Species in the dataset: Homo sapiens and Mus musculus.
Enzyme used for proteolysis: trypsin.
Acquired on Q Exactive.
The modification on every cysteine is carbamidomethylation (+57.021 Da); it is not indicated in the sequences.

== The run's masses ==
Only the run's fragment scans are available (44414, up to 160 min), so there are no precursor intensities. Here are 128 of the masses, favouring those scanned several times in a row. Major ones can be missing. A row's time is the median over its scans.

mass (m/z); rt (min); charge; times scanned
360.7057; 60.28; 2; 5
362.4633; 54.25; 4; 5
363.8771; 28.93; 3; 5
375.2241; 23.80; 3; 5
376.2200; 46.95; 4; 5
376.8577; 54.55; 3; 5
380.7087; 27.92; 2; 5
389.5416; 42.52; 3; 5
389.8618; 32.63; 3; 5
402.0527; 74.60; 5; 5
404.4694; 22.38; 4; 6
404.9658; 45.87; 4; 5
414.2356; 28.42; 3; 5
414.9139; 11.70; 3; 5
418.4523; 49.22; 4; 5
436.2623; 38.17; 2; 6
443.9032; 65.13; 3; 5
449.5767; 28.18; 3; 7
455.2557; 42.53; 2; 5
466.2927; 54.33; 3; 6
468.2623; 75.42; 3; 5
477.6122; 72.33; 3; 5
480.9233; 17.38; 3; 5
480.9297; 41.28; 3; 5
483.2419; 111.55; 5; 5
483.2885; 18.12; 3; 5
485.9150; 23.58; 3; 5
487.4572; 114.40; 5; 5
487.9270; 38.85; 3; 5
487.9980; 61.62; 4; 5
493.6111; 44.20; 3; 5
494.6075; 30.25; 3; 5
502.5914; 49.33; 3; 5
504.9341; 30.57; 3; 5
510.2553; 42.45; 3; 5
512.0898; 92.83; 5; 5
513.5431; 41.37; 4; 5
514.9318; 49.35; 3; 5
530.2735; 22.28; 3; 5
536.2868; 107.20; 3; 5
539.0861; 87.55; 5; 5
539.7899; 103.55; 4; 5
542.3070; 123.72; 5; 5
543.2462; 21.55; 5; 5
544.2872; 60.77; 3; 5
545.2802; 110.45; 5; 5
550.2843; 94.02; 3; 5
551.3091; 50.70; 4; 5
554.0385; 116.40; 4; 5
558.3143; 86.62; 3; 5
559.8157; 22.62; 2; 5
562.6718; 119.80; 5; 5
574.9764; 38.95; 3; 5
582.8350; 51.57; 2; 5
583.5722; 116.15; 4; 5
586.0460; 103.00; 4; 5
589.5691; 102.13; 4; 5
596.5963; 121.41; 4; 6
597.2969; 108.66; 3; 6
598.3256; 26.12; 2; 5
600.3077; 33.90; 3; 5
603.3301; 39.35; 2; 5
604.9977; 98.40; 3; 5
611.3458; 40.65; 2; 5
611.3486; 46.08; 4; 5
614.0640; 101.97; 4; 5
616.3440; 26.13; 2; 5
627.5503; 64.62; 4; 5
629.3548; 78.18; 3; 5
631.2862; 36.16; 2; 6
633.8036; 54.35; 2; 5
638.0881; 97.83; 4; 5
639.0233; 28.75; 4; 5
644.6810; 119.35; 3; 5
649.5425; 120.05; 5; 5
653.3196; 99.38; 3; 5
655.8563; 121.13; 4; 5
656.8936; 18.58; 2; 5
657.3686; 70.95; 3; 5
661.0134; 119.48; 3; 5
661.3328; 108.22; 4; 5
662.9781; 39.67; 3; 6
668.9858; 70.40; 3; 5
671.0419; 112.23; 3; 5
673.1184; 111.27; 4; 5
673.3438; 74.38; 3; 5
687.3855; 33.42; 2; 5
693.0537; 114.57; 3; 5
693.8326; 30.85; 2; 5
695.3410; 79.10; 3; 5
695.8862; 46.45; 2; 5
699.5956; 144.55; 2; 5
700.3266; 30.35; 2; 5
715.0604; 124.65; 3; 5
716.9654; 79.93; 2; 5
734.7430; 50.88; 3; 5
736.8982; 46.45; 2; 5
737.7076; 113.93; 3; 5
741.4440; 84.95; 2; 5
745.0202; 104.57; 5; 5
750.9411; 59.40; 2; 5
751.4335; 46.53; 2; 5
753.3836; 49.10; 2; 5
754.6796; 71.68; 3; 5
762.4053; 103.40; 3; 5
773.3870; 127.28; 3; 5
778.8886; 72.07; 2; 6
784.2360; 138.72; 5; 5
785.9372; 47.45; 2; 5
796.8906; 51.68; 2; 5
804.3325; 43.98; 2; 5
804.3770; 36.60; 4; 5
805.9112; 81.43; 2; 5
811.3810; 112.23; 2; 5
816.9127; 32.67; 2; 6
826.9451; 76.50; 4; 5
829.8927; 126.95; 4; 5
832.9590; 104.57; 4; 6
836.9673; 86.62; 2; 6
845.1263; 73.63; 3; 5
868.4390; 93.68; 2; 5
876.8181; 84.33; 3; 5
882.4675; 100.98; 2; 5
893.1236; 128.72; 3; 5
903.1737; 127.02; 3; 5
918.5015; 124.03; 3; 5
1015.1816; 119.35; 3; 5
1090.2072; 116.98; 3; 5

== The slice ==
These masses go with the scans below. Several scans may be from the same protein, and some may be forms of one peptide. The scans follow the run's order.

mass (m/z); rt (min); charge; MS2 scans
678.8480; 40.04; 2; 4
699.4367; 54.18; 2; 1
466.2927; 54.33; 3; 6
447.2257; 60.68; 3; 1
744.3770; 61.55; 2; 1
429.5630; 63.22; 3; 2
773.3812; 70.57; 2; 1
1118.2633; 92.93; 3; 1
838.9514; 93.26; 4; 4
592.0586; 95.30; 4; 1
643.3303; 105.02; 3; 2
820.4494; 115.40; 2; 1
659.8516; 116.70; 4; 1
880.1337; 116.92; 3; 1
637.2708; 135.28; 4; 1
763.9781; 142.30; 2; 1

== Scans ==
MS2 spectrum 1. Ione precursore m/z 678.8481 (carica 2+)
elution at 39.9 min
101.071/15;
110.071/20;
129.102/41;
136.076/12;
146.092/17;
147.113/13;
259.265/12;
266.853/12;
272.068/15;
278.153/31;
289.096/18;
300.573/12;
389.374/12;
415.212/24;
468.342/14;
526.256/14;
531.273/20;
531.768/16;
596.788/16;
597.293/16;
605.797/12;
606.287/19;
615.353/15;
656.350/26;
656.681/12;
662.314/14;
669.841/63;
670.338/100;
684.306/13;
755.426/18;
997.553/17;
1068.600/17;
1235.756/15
Top hit: QCANKVLQHMK (0.99)
Fragment matches: y1 = 147.113, y2 = 278.153, y3 = 415.212, y5 = 656.350, y6 = 755.426, y8 = 997.553, y9 = 1068.600, b2 = 289.096, b10²⁺ = 605.797, y1-H2O = 129.102, b2-NH3 = 272.068, b6-NH3 = 684.306, b9-H2O²⁺ = 531.273, b9-NH3²⁺ = 531.768, b10-H2O²⁺ = 596.788, a1 = 101.071, prec-H2O²⁺ = 669.841, prec-NH3²⁺ = 670.338, imm(H) = 110.071, b10-H2O²⁺ iso1 = 597.293

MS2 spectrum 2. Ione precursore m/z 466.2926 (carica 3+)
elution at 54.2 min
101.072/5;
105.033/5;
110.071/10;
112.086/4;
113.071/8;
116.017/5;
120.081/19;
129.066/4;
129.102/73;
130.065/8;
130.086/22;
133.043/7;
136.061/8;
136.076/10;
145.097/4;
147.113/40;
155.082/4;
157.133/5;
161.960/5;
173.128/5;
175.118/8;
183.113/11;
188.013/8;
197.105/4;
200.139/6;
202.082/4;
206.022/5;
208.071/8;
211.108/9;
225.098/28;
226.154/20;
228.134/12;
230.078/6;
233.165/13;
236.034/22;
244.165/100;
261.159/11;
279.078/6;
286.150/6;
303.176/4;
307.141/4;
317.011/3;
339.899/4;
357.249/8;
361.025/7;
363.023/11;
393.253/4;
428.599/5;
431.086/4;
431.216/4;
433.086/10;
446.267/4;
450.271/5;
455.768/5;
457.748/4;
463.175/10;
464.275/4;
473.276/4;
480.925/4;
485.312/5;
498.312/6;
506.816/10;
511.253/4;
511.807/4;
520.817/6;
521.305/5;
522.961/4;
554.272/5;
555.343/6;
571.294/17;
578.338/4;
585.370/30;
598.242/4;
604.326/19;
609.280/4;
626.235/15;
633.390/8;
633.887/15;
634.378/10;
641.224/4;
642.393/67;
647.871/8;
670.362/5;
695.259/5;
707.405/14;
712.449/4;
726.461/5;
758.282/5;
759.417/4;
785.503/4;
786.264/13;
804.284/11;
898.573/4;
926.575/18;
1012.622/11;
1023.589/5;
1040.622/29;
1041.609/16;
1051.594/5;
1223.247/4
Top hit: INSLRKNTILPK (0.99)
Fragment matches: y1 = 147.113, y2 = 244.165, y3 = 357.249, y8²⁺ = 485.312, y10²⁺ = 585.370, y11²⁺ = 642.393, y11³⁺ = 428.599, b2 = 228.134, b6 = 712.449, b8²⁺ = 464.275, b9 = 1040.622, b9²⁺ = 520.817, y1-H2O = 129.102, y1-NH3 = 130.086, y2-H2O = 226.154, y11-H2O²⁺ = 633.390, y11-NH3²⁺ = 633.887, b2-NH3 = 211.108, b9-NH3 = 1023.589, b9-H2O²⁺ = 511.807, a2 = 200.139, a9 = 1012.622, imm(R-NH3) = 112.086

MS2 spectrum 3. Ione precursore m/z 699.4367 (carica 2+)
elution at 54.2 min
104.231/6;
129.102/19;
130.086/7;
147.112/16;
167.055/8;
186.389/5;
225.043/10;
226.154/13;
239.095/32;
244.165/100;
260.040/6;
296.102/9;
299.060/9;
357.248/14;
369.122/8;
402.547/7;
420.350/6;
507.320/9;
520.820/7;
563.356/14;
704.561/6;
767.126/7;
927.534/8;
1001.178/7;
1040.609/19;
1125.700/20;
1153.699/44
Top hit: INSLRKNTILPK selected as M+1 (0.85); or none of these (0.15)
Fragment matches: y1 = 147.112, y2 = 244.165, y3 = 357.248, b8 = 927.534, b9 = 1040.609, b9²⁺ = 520.820, b10 = 1153.699, y1-H2O = 129.102, y1-NH3 = 130.086, y2-H2O = 226.154, a10 = 1125.700

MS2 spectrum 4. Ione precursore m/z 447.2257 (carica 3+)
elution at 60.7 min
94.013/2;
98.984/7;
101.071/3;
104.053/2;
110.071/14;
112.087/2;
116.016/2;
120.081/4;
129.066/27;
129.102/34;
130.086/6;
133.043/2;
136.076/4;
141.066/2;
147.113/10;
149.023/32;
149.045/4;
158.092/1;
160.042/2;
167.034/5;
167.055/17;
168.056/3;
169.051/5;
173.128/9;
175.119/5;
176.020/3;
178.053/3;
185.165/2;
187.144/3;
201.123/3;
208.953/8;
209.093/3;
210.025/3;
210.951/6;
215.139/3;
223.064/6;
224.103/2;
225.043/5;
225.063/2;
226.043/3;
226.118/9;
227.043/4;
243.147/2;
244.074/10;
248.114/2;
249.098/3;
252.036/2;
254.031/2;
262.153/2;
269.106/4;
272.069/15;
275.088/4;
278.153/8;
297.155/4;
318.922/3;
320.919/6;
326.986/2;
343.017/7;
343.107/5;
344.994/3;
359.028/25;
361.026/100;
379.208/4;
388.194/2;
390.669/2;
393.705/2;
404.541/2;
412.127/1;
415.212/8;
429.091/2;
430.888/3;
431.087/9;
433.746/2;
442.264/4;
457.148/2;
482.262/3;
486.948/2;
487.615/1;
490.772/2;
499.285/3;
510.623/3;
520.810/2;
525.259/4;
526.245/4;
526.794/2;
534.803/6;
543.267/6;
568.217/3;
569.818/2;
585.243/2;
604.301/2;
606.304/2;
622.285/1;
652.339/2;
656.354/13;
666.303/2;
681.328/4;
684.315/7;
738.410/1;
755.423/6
Compared with scan 1, the neutral mass is about 17.03 Da lighter. The peaks in common include scan 1's y1, y2, y3, y5 and y6. Shifted by that mass: that scan's b2 to 272.069.
Top hit: [-17.0265]-QCANKVLQHMK (0.99)
Fragment matches: y1 = 147.113, y2 = 278.153, y3 = 415.212, y4 = 543.267, y5 = 656.354, y6 = 755.423, y7²⁺ = 442.264, y8²⁺ = 499.285, y9²⁺ = 534.803, b2 = 272.069, b3 = 343.107, b4 = 457.148, b5 = 585.243, b6 = 684.315, y1-H2O = 129.102, y1-NH3 = 130.086, y4-H2O = 525.259, y4-NH3 = 526.245, y7-NH3²⁺ = 433.746, y8-NH3²⁺ = 490.772, y10-NH3²⁺ = 606.304, b5-NH3 = 568.217, b6-H2O = 666.303, a2 = 244.074, int(LQH) = 379.208, imm(Q) = 101.071, imm(M) = 104.053, imm(H) = 110.071, imm(C(cam)) = 133.043

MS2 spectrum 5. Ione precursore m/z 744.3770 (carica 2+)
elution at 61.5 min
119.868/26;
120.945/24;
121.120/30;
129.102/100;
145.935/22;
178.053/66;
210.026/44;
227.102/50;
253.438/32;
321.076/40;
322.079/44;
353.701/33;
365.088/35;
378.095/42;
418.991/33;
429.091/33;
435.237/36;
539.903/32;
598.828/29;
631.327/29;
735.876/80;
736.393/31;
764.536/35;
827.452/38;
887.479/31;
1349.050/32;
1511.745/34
Top hit: KGEGDGGQKQVEQK (0.60); or none of these (0.40)
Fragment matches: y7 = 887.479, y1-H2O = 129.102, y7-H2O²⁺ = 435.237, prec-NH3²⁺ = 735.876

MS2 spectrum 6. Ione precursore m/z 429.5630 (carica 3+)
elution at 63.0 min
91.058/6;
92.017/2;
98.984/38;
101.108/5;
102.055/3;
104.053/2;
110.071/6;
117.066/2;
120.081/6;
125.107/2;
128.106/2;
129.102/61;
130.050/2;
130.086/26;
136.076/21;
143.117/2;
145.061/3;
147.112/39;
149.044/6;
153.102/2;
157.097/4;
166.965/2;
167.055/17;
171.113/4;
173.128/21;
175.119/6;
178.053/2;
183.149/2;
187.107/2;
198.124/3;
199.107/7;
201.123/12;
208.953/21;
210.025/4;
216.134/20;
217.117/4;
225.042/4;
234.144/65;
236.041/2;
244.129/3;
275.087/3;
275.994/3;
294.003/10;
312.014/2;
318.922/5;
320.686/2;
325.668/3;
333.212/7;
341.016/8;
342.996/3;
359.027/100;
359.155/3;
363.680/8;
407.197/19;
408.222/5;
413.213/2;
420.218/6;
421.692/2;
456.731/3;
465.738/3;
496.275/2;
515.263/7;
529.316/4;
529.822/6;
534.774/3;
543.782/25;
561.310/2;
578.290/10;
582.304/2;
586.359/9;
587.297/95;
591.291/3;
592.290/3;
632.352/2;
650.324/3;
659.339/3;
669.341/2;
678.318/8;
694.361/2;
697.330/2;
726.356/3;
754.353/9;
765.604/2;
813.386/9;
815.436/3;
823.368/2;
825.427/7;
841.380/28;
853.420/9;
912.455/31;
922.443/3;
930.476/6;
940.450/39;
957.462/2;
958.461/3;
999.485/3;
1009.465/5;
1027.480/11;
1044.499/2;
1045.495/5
Top hit: ISGVDRYYVSK (0.99)
Fragment matches: y1 = 147.112, y2 = 234.144, y3 = 333.212, y4 = 496.275, y5 = 659.339, y6 = 815.436, y6²⁺ = 408.222, y7²⁺ = 465.738, y9²⁺ = 543.782, y10²⁺ = 587.297, b2 = 201.123, y1-H2O = 129.102, y1-NH3 = 130.086, y2-H2O = 216.134, y2-NH3 = 217.117, y7-H2O = 912.455, y7-H2O²⁺ = 456.731, y9-H2O²⁺ = 534.774, y10-H2O²⁺ = 578.290, a2 = 173.128, int(SG-CO) = 117.066, int(SG) = 145.061, int(GV) = 157.097, int(VS) = 187.107, int(SGV) = 244.129, int(SGVD) = 359.155, int(RYYV) = 582.304, imm(K) = 101.108, imm(Y) = 136.076

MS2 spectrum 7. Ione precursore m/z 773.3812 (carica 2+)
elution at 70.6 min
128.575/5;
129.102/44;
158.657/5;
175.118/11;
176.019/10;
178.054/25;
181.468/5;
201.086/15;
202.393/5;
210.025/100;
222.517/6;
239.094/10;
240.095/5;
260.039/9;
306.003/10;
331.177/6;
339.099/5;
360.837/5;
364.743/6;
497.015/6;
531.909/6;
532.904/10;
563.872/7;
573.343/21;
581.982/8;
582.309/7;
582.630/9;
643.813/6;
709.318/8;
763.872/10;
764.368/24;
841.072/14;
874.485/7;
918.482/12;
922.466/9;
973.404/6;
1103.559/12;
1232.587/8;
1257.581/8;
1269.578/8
Top hit: KMAYEYADERLR selected as M+1 (0.85); or none of these (0.15)
Fragment matches: y1 = 175.118, y4 = 573.343, y7 = 922.466, b3 = 331.177, prec-H2O²⁺ = 763.872, prec-NH3²⁺ = 764.368

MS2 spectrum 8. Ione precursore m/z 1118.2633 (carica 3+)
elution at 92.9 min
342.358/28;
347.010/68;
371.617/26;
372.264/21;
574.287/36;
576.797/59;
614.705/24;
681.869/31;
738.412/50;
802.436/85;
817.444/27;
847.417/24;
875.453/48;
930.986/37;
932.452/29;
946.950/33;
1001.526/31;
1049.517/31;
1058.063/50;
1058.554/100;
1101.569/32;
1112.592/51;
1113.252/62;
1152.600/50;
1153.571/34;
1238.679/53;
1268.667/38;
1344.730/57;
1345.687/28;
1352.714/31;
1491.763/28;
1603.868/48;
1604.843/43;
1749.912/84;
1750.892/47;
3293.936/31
Top hit: GPLRQTFTHNPLLQPGKDNPPNIPSSSSKPK (0.90)
Fragment matches: y3 = 372.264, y8 = 817.444, y12 = 1238.679, y13 = 1352.714, y17 = 1749.912, y17²⁺ = 875.453, b10 = 1152.600, b10²⁺ = 576.797, b12²⁺ = 681.869, b13²⁺ = 738.412, b14 = 1603.868, b14²⁺ = 802.436, b19²⁺ = 1058.063, b23²⁺ = 1268.667, y18-NH3²⁺ = 930.986, b12-H2O = 1344.730, b12-NH3 = 1345.687, prec-NH3³⁺ = 1112.592, int(PSSSSK) = 574.287

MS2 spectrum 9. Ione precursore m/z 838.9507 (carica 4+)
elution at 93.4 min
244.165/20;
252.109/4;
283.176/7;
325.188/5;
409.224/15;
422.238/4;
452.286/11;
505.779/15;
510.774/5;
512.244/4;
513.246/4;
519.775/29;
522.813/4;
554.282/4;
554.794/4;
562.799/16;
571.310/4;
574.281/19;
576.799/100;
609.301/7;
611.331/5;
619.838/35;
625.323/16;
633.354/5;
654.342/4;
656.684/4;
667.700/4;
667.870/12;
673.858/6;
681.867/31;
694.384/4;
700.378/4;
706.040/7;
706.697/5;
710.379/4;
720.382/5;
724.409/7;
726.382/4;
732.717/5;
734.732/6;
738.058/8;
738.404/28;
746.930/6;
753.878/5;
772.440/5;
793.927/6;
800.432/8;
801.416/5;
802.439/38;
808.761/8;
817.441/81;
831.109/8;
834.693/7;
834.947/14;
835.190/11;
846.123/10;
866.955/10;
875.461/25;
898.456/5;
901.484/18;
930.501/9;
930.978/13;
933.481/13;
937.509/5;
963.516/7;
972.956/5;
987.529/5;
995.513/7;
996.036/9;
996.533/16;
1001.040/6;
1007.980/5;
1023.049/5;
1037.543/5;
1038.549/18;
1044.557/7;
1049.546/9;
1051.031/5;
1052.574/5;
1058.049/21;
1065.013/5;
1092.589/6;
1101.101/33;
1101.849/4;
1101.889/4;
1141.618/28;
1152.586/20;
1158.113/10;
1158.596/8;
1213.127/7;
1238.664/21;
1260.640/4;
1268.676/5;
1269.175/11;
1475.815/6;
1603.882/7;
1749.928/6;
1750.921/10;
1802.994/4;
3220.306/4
Same neutral mass as scan 8, in a different charge state. Shared peaks include that scan's b14, b14²⁺, b19²⁺, b23²⁺, y8, y12, y17 and y17²⁺.
Top hit: GPLRQTFTHNPLLQPGKDNPPNIPSSSSKPK (0.99)
Fragment matches: y2 = 244.165, y6 = 633.354, y7 = 720.382, y8 = 817.441, y8²⁺ = 409.224, y10 = 1044.557, y11 = 1141.618, y11²⁺ = 571.310, y12 = 1238.664, y12²⁺ = 619.838, y17 = 1749.928, y17²⁺ = 875.461, y19²⁺ = 996.036, y20²⁺ = 1052.574, y21²⁺ = 1101.101, y22²⁺ = 1158.113, b7 = 800.432, b8 = 901.484, b9 = 1038.549, b9²⁺ = 519.775, b10 = 1152.586, b10²⁺ = 576.799, b11²⁺ = 625.323, b12²⁺ = 681.867, b13 = 1475.815, b13²⁺ = 738.404, b14 = 1603.882, b14²⁺ = 802.439, b18²⁺ = 1001.040, b18³⁺ = 667.700, b19²⁺ = 1058.049, b20³⁺ = 738.058, b23²⁺ = 1268.676, b23³⁺ = 846.123, y11-NH3²⁺ = 562.799, y12-NH3²⁺ = 611.331, y13-H2O²⁺ = 667.870, y17-NH3²⁺ = 866.955, y18-H2O²⁺ = 930.501, y18-NH3²⁺ = 930.978, y19-NH3²⁺ = 987.529, y21-NH3²⁺ = 1092.589, b9-H2O²⁺ = 510.774, b14-NH3²⁺ = 793.927, b19-NH3²⁺ = 1049.546, a7 = 772.440, prec-NH3⁴⁺ = 834.693, int(HN) = 252.109, int(PGK) = 283.176, int(NPL) = 325.188, int(PPNI) = 422.238, int(PLLQ) = 452.286, int(PGKDN) = 512.244, int(PSSSSK) = 574.281, int(PGKDNP) = 609.301, prec-NH3⁴⁺ iso1 = 834.947, prec-NH3⁴⁺ iso2 = 835.190, y19²⁺ iso1 = 996.533, b23²⁺ iso1 = 1269.175, y17 iso1 = 1750.921

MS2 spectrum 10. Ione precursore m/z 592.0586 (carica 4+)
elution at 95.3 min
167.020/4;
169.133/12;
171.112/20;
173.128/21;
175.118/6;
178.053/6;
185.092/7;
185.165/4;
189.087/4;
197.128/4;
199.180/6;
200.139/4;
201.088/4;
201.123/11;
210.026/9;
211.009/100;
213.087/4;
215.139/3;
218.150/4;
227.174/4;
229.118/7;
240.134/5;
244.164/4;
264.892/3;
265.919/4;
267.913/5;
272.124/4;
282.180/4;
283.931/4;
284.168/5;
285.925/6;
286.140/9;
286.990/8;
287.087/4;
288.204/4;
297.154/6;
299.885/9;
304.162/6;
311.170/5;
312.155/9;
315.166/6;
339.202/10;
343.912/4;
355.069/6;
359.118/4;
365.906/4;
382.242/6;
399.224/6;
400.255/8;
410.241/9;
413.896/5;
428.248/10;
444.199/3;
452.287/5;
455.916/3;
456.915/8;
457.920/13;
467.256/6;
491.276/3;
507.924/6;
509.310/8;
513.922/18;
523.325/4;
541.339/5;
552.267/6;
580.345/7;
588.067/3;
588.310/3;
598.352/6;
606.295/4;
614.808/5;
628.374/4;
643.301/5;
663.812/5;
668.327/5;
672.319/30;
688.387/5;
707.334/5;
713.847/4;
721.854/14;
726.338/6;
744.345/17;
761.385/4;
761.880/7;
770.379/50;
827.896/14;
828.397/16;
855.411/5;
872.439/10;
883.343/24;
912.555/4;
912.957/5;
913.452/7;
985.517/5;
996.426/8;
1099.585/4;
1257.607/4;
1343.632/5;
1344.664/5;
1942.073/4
Top hit: LGASVIGIDPVDENIKTAQCHK (0.99)
Fragment matches: y2 = 284.168, y3 = 444.199, y5 = 643.301, y6 = 744.345, y7 = 872.439, y8 = 985.517, y9 = 1099.585, y10²⁺ = 614.808, y11 = 1343.632, y11²⁺ = 672.319, y12²⁺ = 721.854, y13²⁺ = 770.379, y13³⁺ = 513.922, y14²⁺ = 827.896, y14³⁺ = 552.267, y16²⁺ = 912.957, b2 = 171.112, b5 = 428.248, b6 = 541.339, b7 = 598.352, y6-H2O = 726.338, y7-NH3 = 855.411, y10-NH3²⁺ = 606.295, y11-NH3²⁺ = 663.812, y13-H2O²⁺ = 761.385, y13-NH3²⁺ = 761.880, b4-H2O = 311.170, b5-H2O = 410.241, b6-H2O = 523.325, b7-H2O = 580.345, a5 = 400.255, int(GID) = 286.140, int(DPV) = 312.155, int(GASV) = 315.166, int(DEN) = 359.118, int(IGID) = 399.224, int(PVDENI) = 668.327, y14²⁺ iso1 = 828.397, y16²⁺ iso1 = 913.452

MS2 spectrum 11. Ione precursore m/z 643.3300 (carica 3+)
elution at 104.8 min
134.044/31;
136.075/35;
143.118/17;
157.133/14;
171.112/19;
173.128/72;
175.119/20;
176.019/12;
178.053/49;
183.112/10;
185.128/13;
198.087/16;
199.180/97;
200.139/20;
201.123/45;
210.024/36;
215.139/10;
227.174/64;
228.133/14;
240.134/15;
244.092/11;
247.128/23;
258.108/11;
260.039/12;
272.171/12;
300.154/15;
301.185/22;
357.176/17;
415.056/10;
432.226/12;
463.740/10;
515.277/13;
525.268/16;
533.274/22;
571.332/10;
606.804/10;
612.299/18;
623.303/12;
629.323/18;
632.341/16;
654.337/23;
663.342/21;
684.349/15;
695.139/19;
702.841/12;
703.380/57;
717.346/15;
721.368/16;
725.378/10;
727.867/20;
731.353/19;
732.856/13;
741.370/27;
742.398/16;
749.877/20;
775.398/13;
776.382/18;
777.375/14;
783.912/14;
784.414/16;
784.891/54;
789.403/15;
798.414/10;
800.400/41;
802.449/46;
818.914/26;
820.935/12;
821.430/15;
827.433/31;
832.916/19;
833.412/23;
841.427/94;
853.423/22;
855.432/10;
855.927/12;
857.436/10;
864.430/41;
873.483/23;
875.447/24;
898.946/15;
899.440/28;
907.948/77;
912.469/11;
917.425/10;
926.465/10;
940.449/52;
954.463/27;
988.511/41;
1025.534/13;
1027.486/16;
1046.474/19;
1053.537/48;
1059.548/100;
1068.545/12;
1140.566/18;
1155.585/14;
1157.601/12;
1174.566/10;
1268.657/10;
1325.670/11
Compared with scan 6, the neutral mass is about 641.30 Da heavier. The peaks in common include that scan's b2. Moved by the same mass, divided by the ion's charge: scan 6's y2 to 875.447 (y8 here), y9²⁺ to 864.430 (y15²⁺ here), y10²⁺ to 907.948 (y16²⁺ here).
Top hit: ISGVDRYYVSKGLENID (0.99)
Fragment matches: y1 = 134.044, y2 = 247.128, y8 = 875.447, y15²⁺ = 864.430, y16²⁺ = 907.948, b2 = 201.123, b8 = 954.463, b9 = 1053.537, b10 = 1140.566, b11 = 1268.657, b12 = 1325.670, b12²⁺ = 663.342, b14²⁺ = 784.414, b15²⁺ = 841.427, y8-H2O = 857.436, y13-H2O²⁺ = 777.375, y15-H2O²⁺ = 855.432, y15-NH3²⁺ = 855.927, y16-H2O²⁺ = 898.946, y16-NH3²⁺ = 899.440, b2-H2O = 183.112, b3-H2O = 240.134, b12-H2O²⁺ = 654.337, b14-H2O²⁺ = 775.398, b15-NH3²⁺ = 832.916, a2 = 173.128, a8 = 926.465, a9 = 1025.534, int(GLE) = 300.154, int(LEN) = 357.176, imm(Y) = 136.075, b15-NH3²⁺ iso1 = 833.412

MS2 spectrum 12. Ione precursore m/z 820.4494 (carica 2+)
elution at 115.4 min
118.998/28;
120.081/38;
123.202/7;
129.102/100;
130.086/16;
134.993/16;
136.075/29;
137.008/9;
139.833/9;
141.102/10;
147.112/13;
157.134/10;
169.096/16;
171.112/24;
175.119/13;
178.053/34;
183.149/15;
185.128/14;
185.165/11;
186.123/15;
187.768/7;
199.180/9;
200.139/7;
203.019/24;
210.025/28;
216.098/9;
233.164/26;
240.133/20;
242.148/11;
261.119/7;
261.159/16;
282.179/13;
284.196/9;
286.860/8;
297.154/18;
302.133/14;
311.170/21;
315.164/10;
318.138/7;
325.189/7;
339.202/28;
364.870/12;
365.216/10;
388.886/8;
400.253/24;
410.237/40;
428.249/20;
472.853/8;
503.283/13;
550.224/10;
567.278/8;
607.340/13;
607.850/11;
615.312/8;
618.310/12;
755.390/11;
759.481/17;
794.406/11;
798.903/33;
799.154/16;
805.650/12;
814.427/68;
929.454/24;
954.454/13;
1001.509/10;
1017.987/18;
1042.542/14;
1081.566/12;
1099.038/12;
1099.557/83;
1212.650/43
Relative to scan 10, this peptide measures about 725.32 Da lighter. Shared peaks include scan 10's b2 and b5. Moved by the same mass: that scan's y7 to 147.112 (y1 here), y11 to 618.310 (y5 here).
Top hit: LGASVIGIDPVDENIK (0.99)
Fragment matches: y1 = 147.112, y4 = 503.283, y5 = 618.310, y7 = 814.427, y8 = 929.454, y9 = 1042.542, y10 = 1099.557, y11 = 1212.650, b2 = 171.112, b3 = 242.148, b5 = 428.249, y1-H2O = 129.102, y1-NH3 = 130.086, y15-NH3²⁺ = 755.390, b4-H2O = 311.170, b5-H2O = 410.237, a5 = 400.253, int(GAS) = 216.098, int(IGI) = 284.196, int(GASV) = 315.164

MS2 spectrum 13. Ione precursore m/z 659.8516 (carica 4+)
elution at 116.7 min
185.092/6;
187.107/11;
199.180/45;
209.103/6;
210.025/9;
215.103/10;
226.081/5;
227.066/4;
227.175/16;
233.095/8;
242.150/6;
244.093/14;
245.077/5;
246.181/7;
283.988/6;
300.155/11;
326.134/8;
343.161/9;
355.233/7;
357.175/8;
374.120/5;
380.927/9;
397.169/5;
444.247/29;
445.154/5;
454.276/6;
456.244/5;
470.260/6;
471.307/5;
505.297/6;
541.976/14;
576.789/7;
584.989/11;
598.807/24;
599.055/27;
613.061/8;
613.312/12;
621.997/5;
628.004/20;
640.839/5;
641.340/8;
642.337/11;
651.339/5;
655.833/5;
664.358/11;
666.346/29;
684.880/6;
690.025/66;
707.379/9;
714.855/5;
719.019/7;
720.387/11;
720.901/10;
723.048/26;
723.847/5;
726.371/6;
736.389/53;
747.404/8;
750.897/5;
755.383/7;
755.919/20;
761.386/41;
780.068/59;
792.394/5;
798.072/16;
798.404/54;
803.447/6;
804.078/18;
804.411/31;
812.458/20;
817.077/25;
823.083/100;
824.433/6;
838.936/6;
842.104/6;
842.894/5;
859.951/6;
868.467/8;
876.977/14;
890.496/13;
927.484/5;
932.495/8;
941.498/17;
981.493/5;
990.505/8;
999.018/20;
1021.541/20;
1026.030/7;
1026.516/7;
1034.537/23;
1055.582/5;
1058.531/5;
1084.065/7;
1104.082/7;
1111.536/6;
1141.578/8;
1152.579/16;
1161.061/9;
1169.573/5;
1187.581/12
Top hit: ILQDVADEEIAALPRDSCPVRIR (0.99)
Fragment matches: y7²⁺ = 444.247, y11²⁺ = 684.880, y13²⁺ = 755.919, y14²⁺ = 812.458, y14³⁺ = 541.976, y15²⁺ = 876.977, y15³⁺ = 584.989, y16²⁺ = 941.498, y16³⁺ = 628.004, y17²⁺ = 999.018, y17³⁺ = 666.346, y18²⁺ = 1034.537, y18³⁺ = 690.025, y19²⁺ = 1084.065, y19³⁺ = 723.048, y20²⁺ = 1141.578, y20³⁺ = 761.386, y21³⁺ = 804.078, b2 = 227.175, b3 = 355.233, b4 = 470.260, b7 = 755.383, y13-NH3²⁺ = 747.404, y14-H2O²⁺ = 803.447, y15-NH3²⁺ = 868.467, y16-H2O²⁺ = 932.495, y17-NH3²⁺ = 990.505, y18-NH3²⁺ = 1026.030, a2 = 199.180, int(QDV) = 343.161, int(LQD) = 357.175, int(DEE) = 374.120, int(ADEE) = 445.154, int(LQDV) = 456.244, y21³⁺ iso1 = 804.411
Likely interfering peptide: GIEMSEVRLNLDKMMEQKSTAVK [z=4] - y2 = 246.181, b3 = 300.155, y5 = 505.297, y8 = 890.496, y10 = 1152.579

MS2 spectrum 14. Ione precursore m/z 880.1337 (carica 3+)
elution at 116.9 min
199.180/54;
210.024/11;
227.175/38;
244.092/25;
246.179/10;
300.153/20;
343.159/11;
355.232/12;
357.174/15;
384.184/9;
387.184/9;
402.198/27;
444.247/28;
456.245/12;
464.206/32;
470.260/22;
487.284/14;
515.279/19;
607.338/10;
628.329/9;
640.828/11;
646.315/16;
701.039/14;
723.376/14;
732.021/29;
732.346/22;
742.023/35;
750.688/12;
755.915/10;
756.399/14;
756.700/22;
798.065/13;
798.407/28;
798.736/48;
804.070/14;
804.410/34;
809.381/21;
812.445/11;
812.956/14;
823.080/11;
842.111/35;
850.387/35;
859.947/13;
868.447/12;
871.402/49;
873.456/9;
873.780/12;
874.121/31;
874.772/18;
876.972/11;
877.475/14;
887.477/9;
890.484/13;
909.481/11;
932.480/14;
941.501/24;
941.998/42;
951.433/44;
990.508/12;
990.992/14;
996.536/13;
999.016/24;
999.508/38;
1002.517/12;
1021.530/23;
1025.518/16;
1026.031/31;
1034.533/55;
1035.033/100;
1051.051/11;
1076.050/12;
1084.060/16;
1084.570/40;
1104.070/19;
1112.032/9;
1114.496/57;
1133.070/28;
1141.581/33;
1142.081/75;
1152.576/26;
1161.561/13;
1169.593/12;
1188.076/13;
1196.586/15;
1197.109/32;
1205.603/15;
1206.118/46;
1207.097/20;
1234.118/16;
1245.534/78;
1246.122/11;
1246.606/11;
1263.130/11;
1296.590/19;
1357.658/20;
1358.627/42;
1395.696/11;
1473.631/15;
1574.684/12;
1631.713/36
Top hit: ILQDVADEEIAALPRDSCPVRIR selected as M+2 (0.99)
Fragment matches: y7 = 887.477, y7²⁺ = 444.247, y8 = 1002.517, y10²⁺ = 628.329, y13²⁺ = 755.915, y14²⁺ = 812.445, y15²⁺ = 876.972, y16²⁺ = 941.501, y17²⁺ = 999.016, y18²⁺ = 1034.533, y19²⁺ = 1084.060, y20²⁺ = 1141.581, y21²⁺ = 1205.603, y21³⁺ = 804.070, b2 = 227.175, b3 = 355.232, b4 = 470.260, y16-H2O²⁺ = 932.480, y17-NH3²⁺ = 990.508, y18-H2O²⁺ = 1025.518, y18-NH3²⁺ = 1026.031, y20-NH3²⁺ = 1133.070, y21-H2O²⁺ = 1196.586, y21-NH3²⁺ = 1197.109, a2 = 199.180, prec-H2O³⁺ = 873.456, prec-NH3³⁺ = 873.780, int(QDV) = 343.159, int(LQD) = 357.174, int(LQDV) = 456.245, y21³⁺ iso1 = 804.410, prec-NH3³⁺ iso1 = 874.121, y15²⁺ iso1 = 877.475, y16²⁺ iso1 = 941.998, y18²⁺ iso1 = 1035.033, y19²⁺ iso1 = 1084.570, y20²⁺ iso1 = 1142.081

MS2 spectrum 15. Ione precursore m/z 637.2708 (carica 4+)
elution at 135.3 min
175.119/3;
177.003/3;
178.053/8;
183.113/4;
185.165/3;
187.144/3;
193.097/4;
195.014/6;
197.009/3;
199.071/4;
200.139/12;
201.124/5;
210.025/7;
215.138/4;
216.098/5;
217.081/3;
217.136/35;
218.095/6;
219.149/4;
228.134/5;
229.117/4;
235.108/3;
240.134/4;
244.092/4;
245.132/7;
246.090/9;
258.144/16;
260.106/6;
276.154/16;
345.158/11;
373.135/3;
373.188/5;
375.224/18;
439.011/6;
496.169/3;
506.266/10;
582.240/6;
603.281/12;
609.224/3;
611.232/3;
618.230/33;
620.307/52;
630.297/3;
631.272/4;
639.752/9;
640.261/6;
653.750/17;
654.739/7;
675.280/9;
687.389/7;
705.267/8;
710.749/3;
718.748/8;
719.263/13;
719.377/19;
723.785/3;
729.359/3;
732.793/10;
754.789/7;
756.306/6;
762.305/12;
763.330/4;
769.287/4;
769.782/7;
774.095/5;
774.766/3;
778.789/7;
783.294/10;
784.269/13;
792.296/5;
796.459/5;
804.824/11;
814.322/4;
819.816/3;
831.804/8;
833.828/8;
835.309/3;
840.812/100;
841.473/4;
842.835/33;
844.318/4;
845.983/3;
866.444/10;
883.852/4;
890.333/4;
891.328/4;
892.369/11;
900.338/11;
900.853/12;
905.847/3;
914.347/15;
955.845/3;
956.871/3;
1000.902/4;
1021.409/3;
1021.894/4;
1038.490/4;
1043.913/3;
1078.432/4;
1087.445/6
Top hit: not identified

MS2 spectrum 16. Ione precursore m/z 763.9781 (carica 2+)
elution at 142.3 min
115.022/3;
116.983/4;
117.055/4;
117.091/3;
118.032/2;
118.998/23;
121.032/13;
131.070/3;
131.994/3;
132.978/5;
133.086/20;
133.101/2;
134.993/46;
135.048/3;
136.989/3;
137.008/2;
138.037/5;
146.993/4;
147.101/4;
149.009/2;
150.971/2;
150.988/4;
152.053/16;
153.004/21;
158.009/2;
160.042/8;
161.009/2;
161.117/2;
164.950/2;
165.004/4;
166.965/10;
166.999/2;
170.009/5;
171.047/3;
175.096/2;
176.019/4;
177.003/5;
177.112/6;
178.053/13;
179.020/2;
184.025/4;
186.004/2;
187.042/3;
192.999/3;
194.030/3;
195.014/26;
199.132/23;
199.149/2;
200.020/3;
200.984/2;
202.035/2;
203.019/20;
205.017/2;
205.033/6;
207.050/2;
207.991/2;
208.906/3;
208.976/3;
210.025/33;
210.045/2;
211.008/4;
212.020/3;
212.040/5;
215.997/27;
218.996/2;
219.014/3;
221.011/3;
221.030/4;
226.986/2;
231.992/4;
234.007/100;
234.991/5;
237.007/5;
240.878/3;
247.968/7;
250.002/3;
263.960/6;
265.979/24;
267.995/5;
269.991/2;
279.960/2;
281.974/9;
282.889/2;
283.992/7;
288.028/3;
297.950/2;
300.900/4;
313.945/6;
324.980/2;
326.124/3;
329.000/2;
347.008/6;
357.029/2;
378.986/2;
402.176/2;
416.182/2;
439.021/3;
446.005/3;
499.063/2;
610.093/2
Top hit: unknown

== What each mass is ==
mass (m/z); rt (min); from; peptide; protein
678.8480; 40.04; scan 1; QCANKVLQHMK; LRRC59
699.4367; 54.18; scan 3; INSLRKNTILPK selected as M+1; MRPS14
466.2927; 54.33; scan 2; INSLRKNTILPK; MRPS14
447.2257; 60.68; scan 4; [-17.0265]-QCANKVLQHMK; LRRC59
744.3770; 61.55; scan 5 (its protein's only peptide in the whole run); KGEGDGGQKQVEQK (uncertain); CHD3, if the peptide is right (rests on one peptide)
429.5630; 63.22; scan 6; ISGVDRYYVSK; NDUFA1
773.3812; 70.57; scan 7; KMAYEYADERLR selected as M+1; MRPS14
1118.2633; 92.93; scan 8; GPLRQTFTHNPLLQPGKDNPPNIPSSSSKPK; OXA1L
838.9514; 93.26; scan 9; GPLRQTFTHNPLLQPGKDNPPNIPSSSSKPK; OXA1L
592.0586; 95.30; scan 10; LGASVIGIDPVDENIKTAQCHK; COQ3
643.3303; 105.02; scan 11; ISGVDRYYVSKGLENID; NDUFA1
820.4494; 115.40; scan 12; LGASVIGIDPVDENIK; COQ3
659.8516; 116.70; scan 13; ILQDVADEEIAALPRDSCPVRIR; MRPS14
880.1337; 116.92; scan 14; ILQDVADEEIAALPRDSCPVRIR selected as M+2; MRPS14
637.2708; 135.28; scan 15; unknown; -
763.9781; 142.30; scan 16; unknown; -

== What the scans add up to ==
- Scans 2, 3, 7, 13 and 14: 3 peptides of Small ribosomal subunit protein uS14m (MRPS14, O60783). These scans cover residues 42-88 of its 128 residues.
- Scans 6 and 11: 2 peptides of NADH dehydrogenase [ubiquinone] 1 alpha subcomplex subunit 1 (NDUFA1, O15239). These scans cover residues 54-70 of its 70 residues.
- Scans 10 and 12: 2 peptides of Ubiquinone biosynthesis O-methyltransferase, mitochondrial (COQ3, Q9NZJ6). These scans cover residues 167-188 of its 369 residues.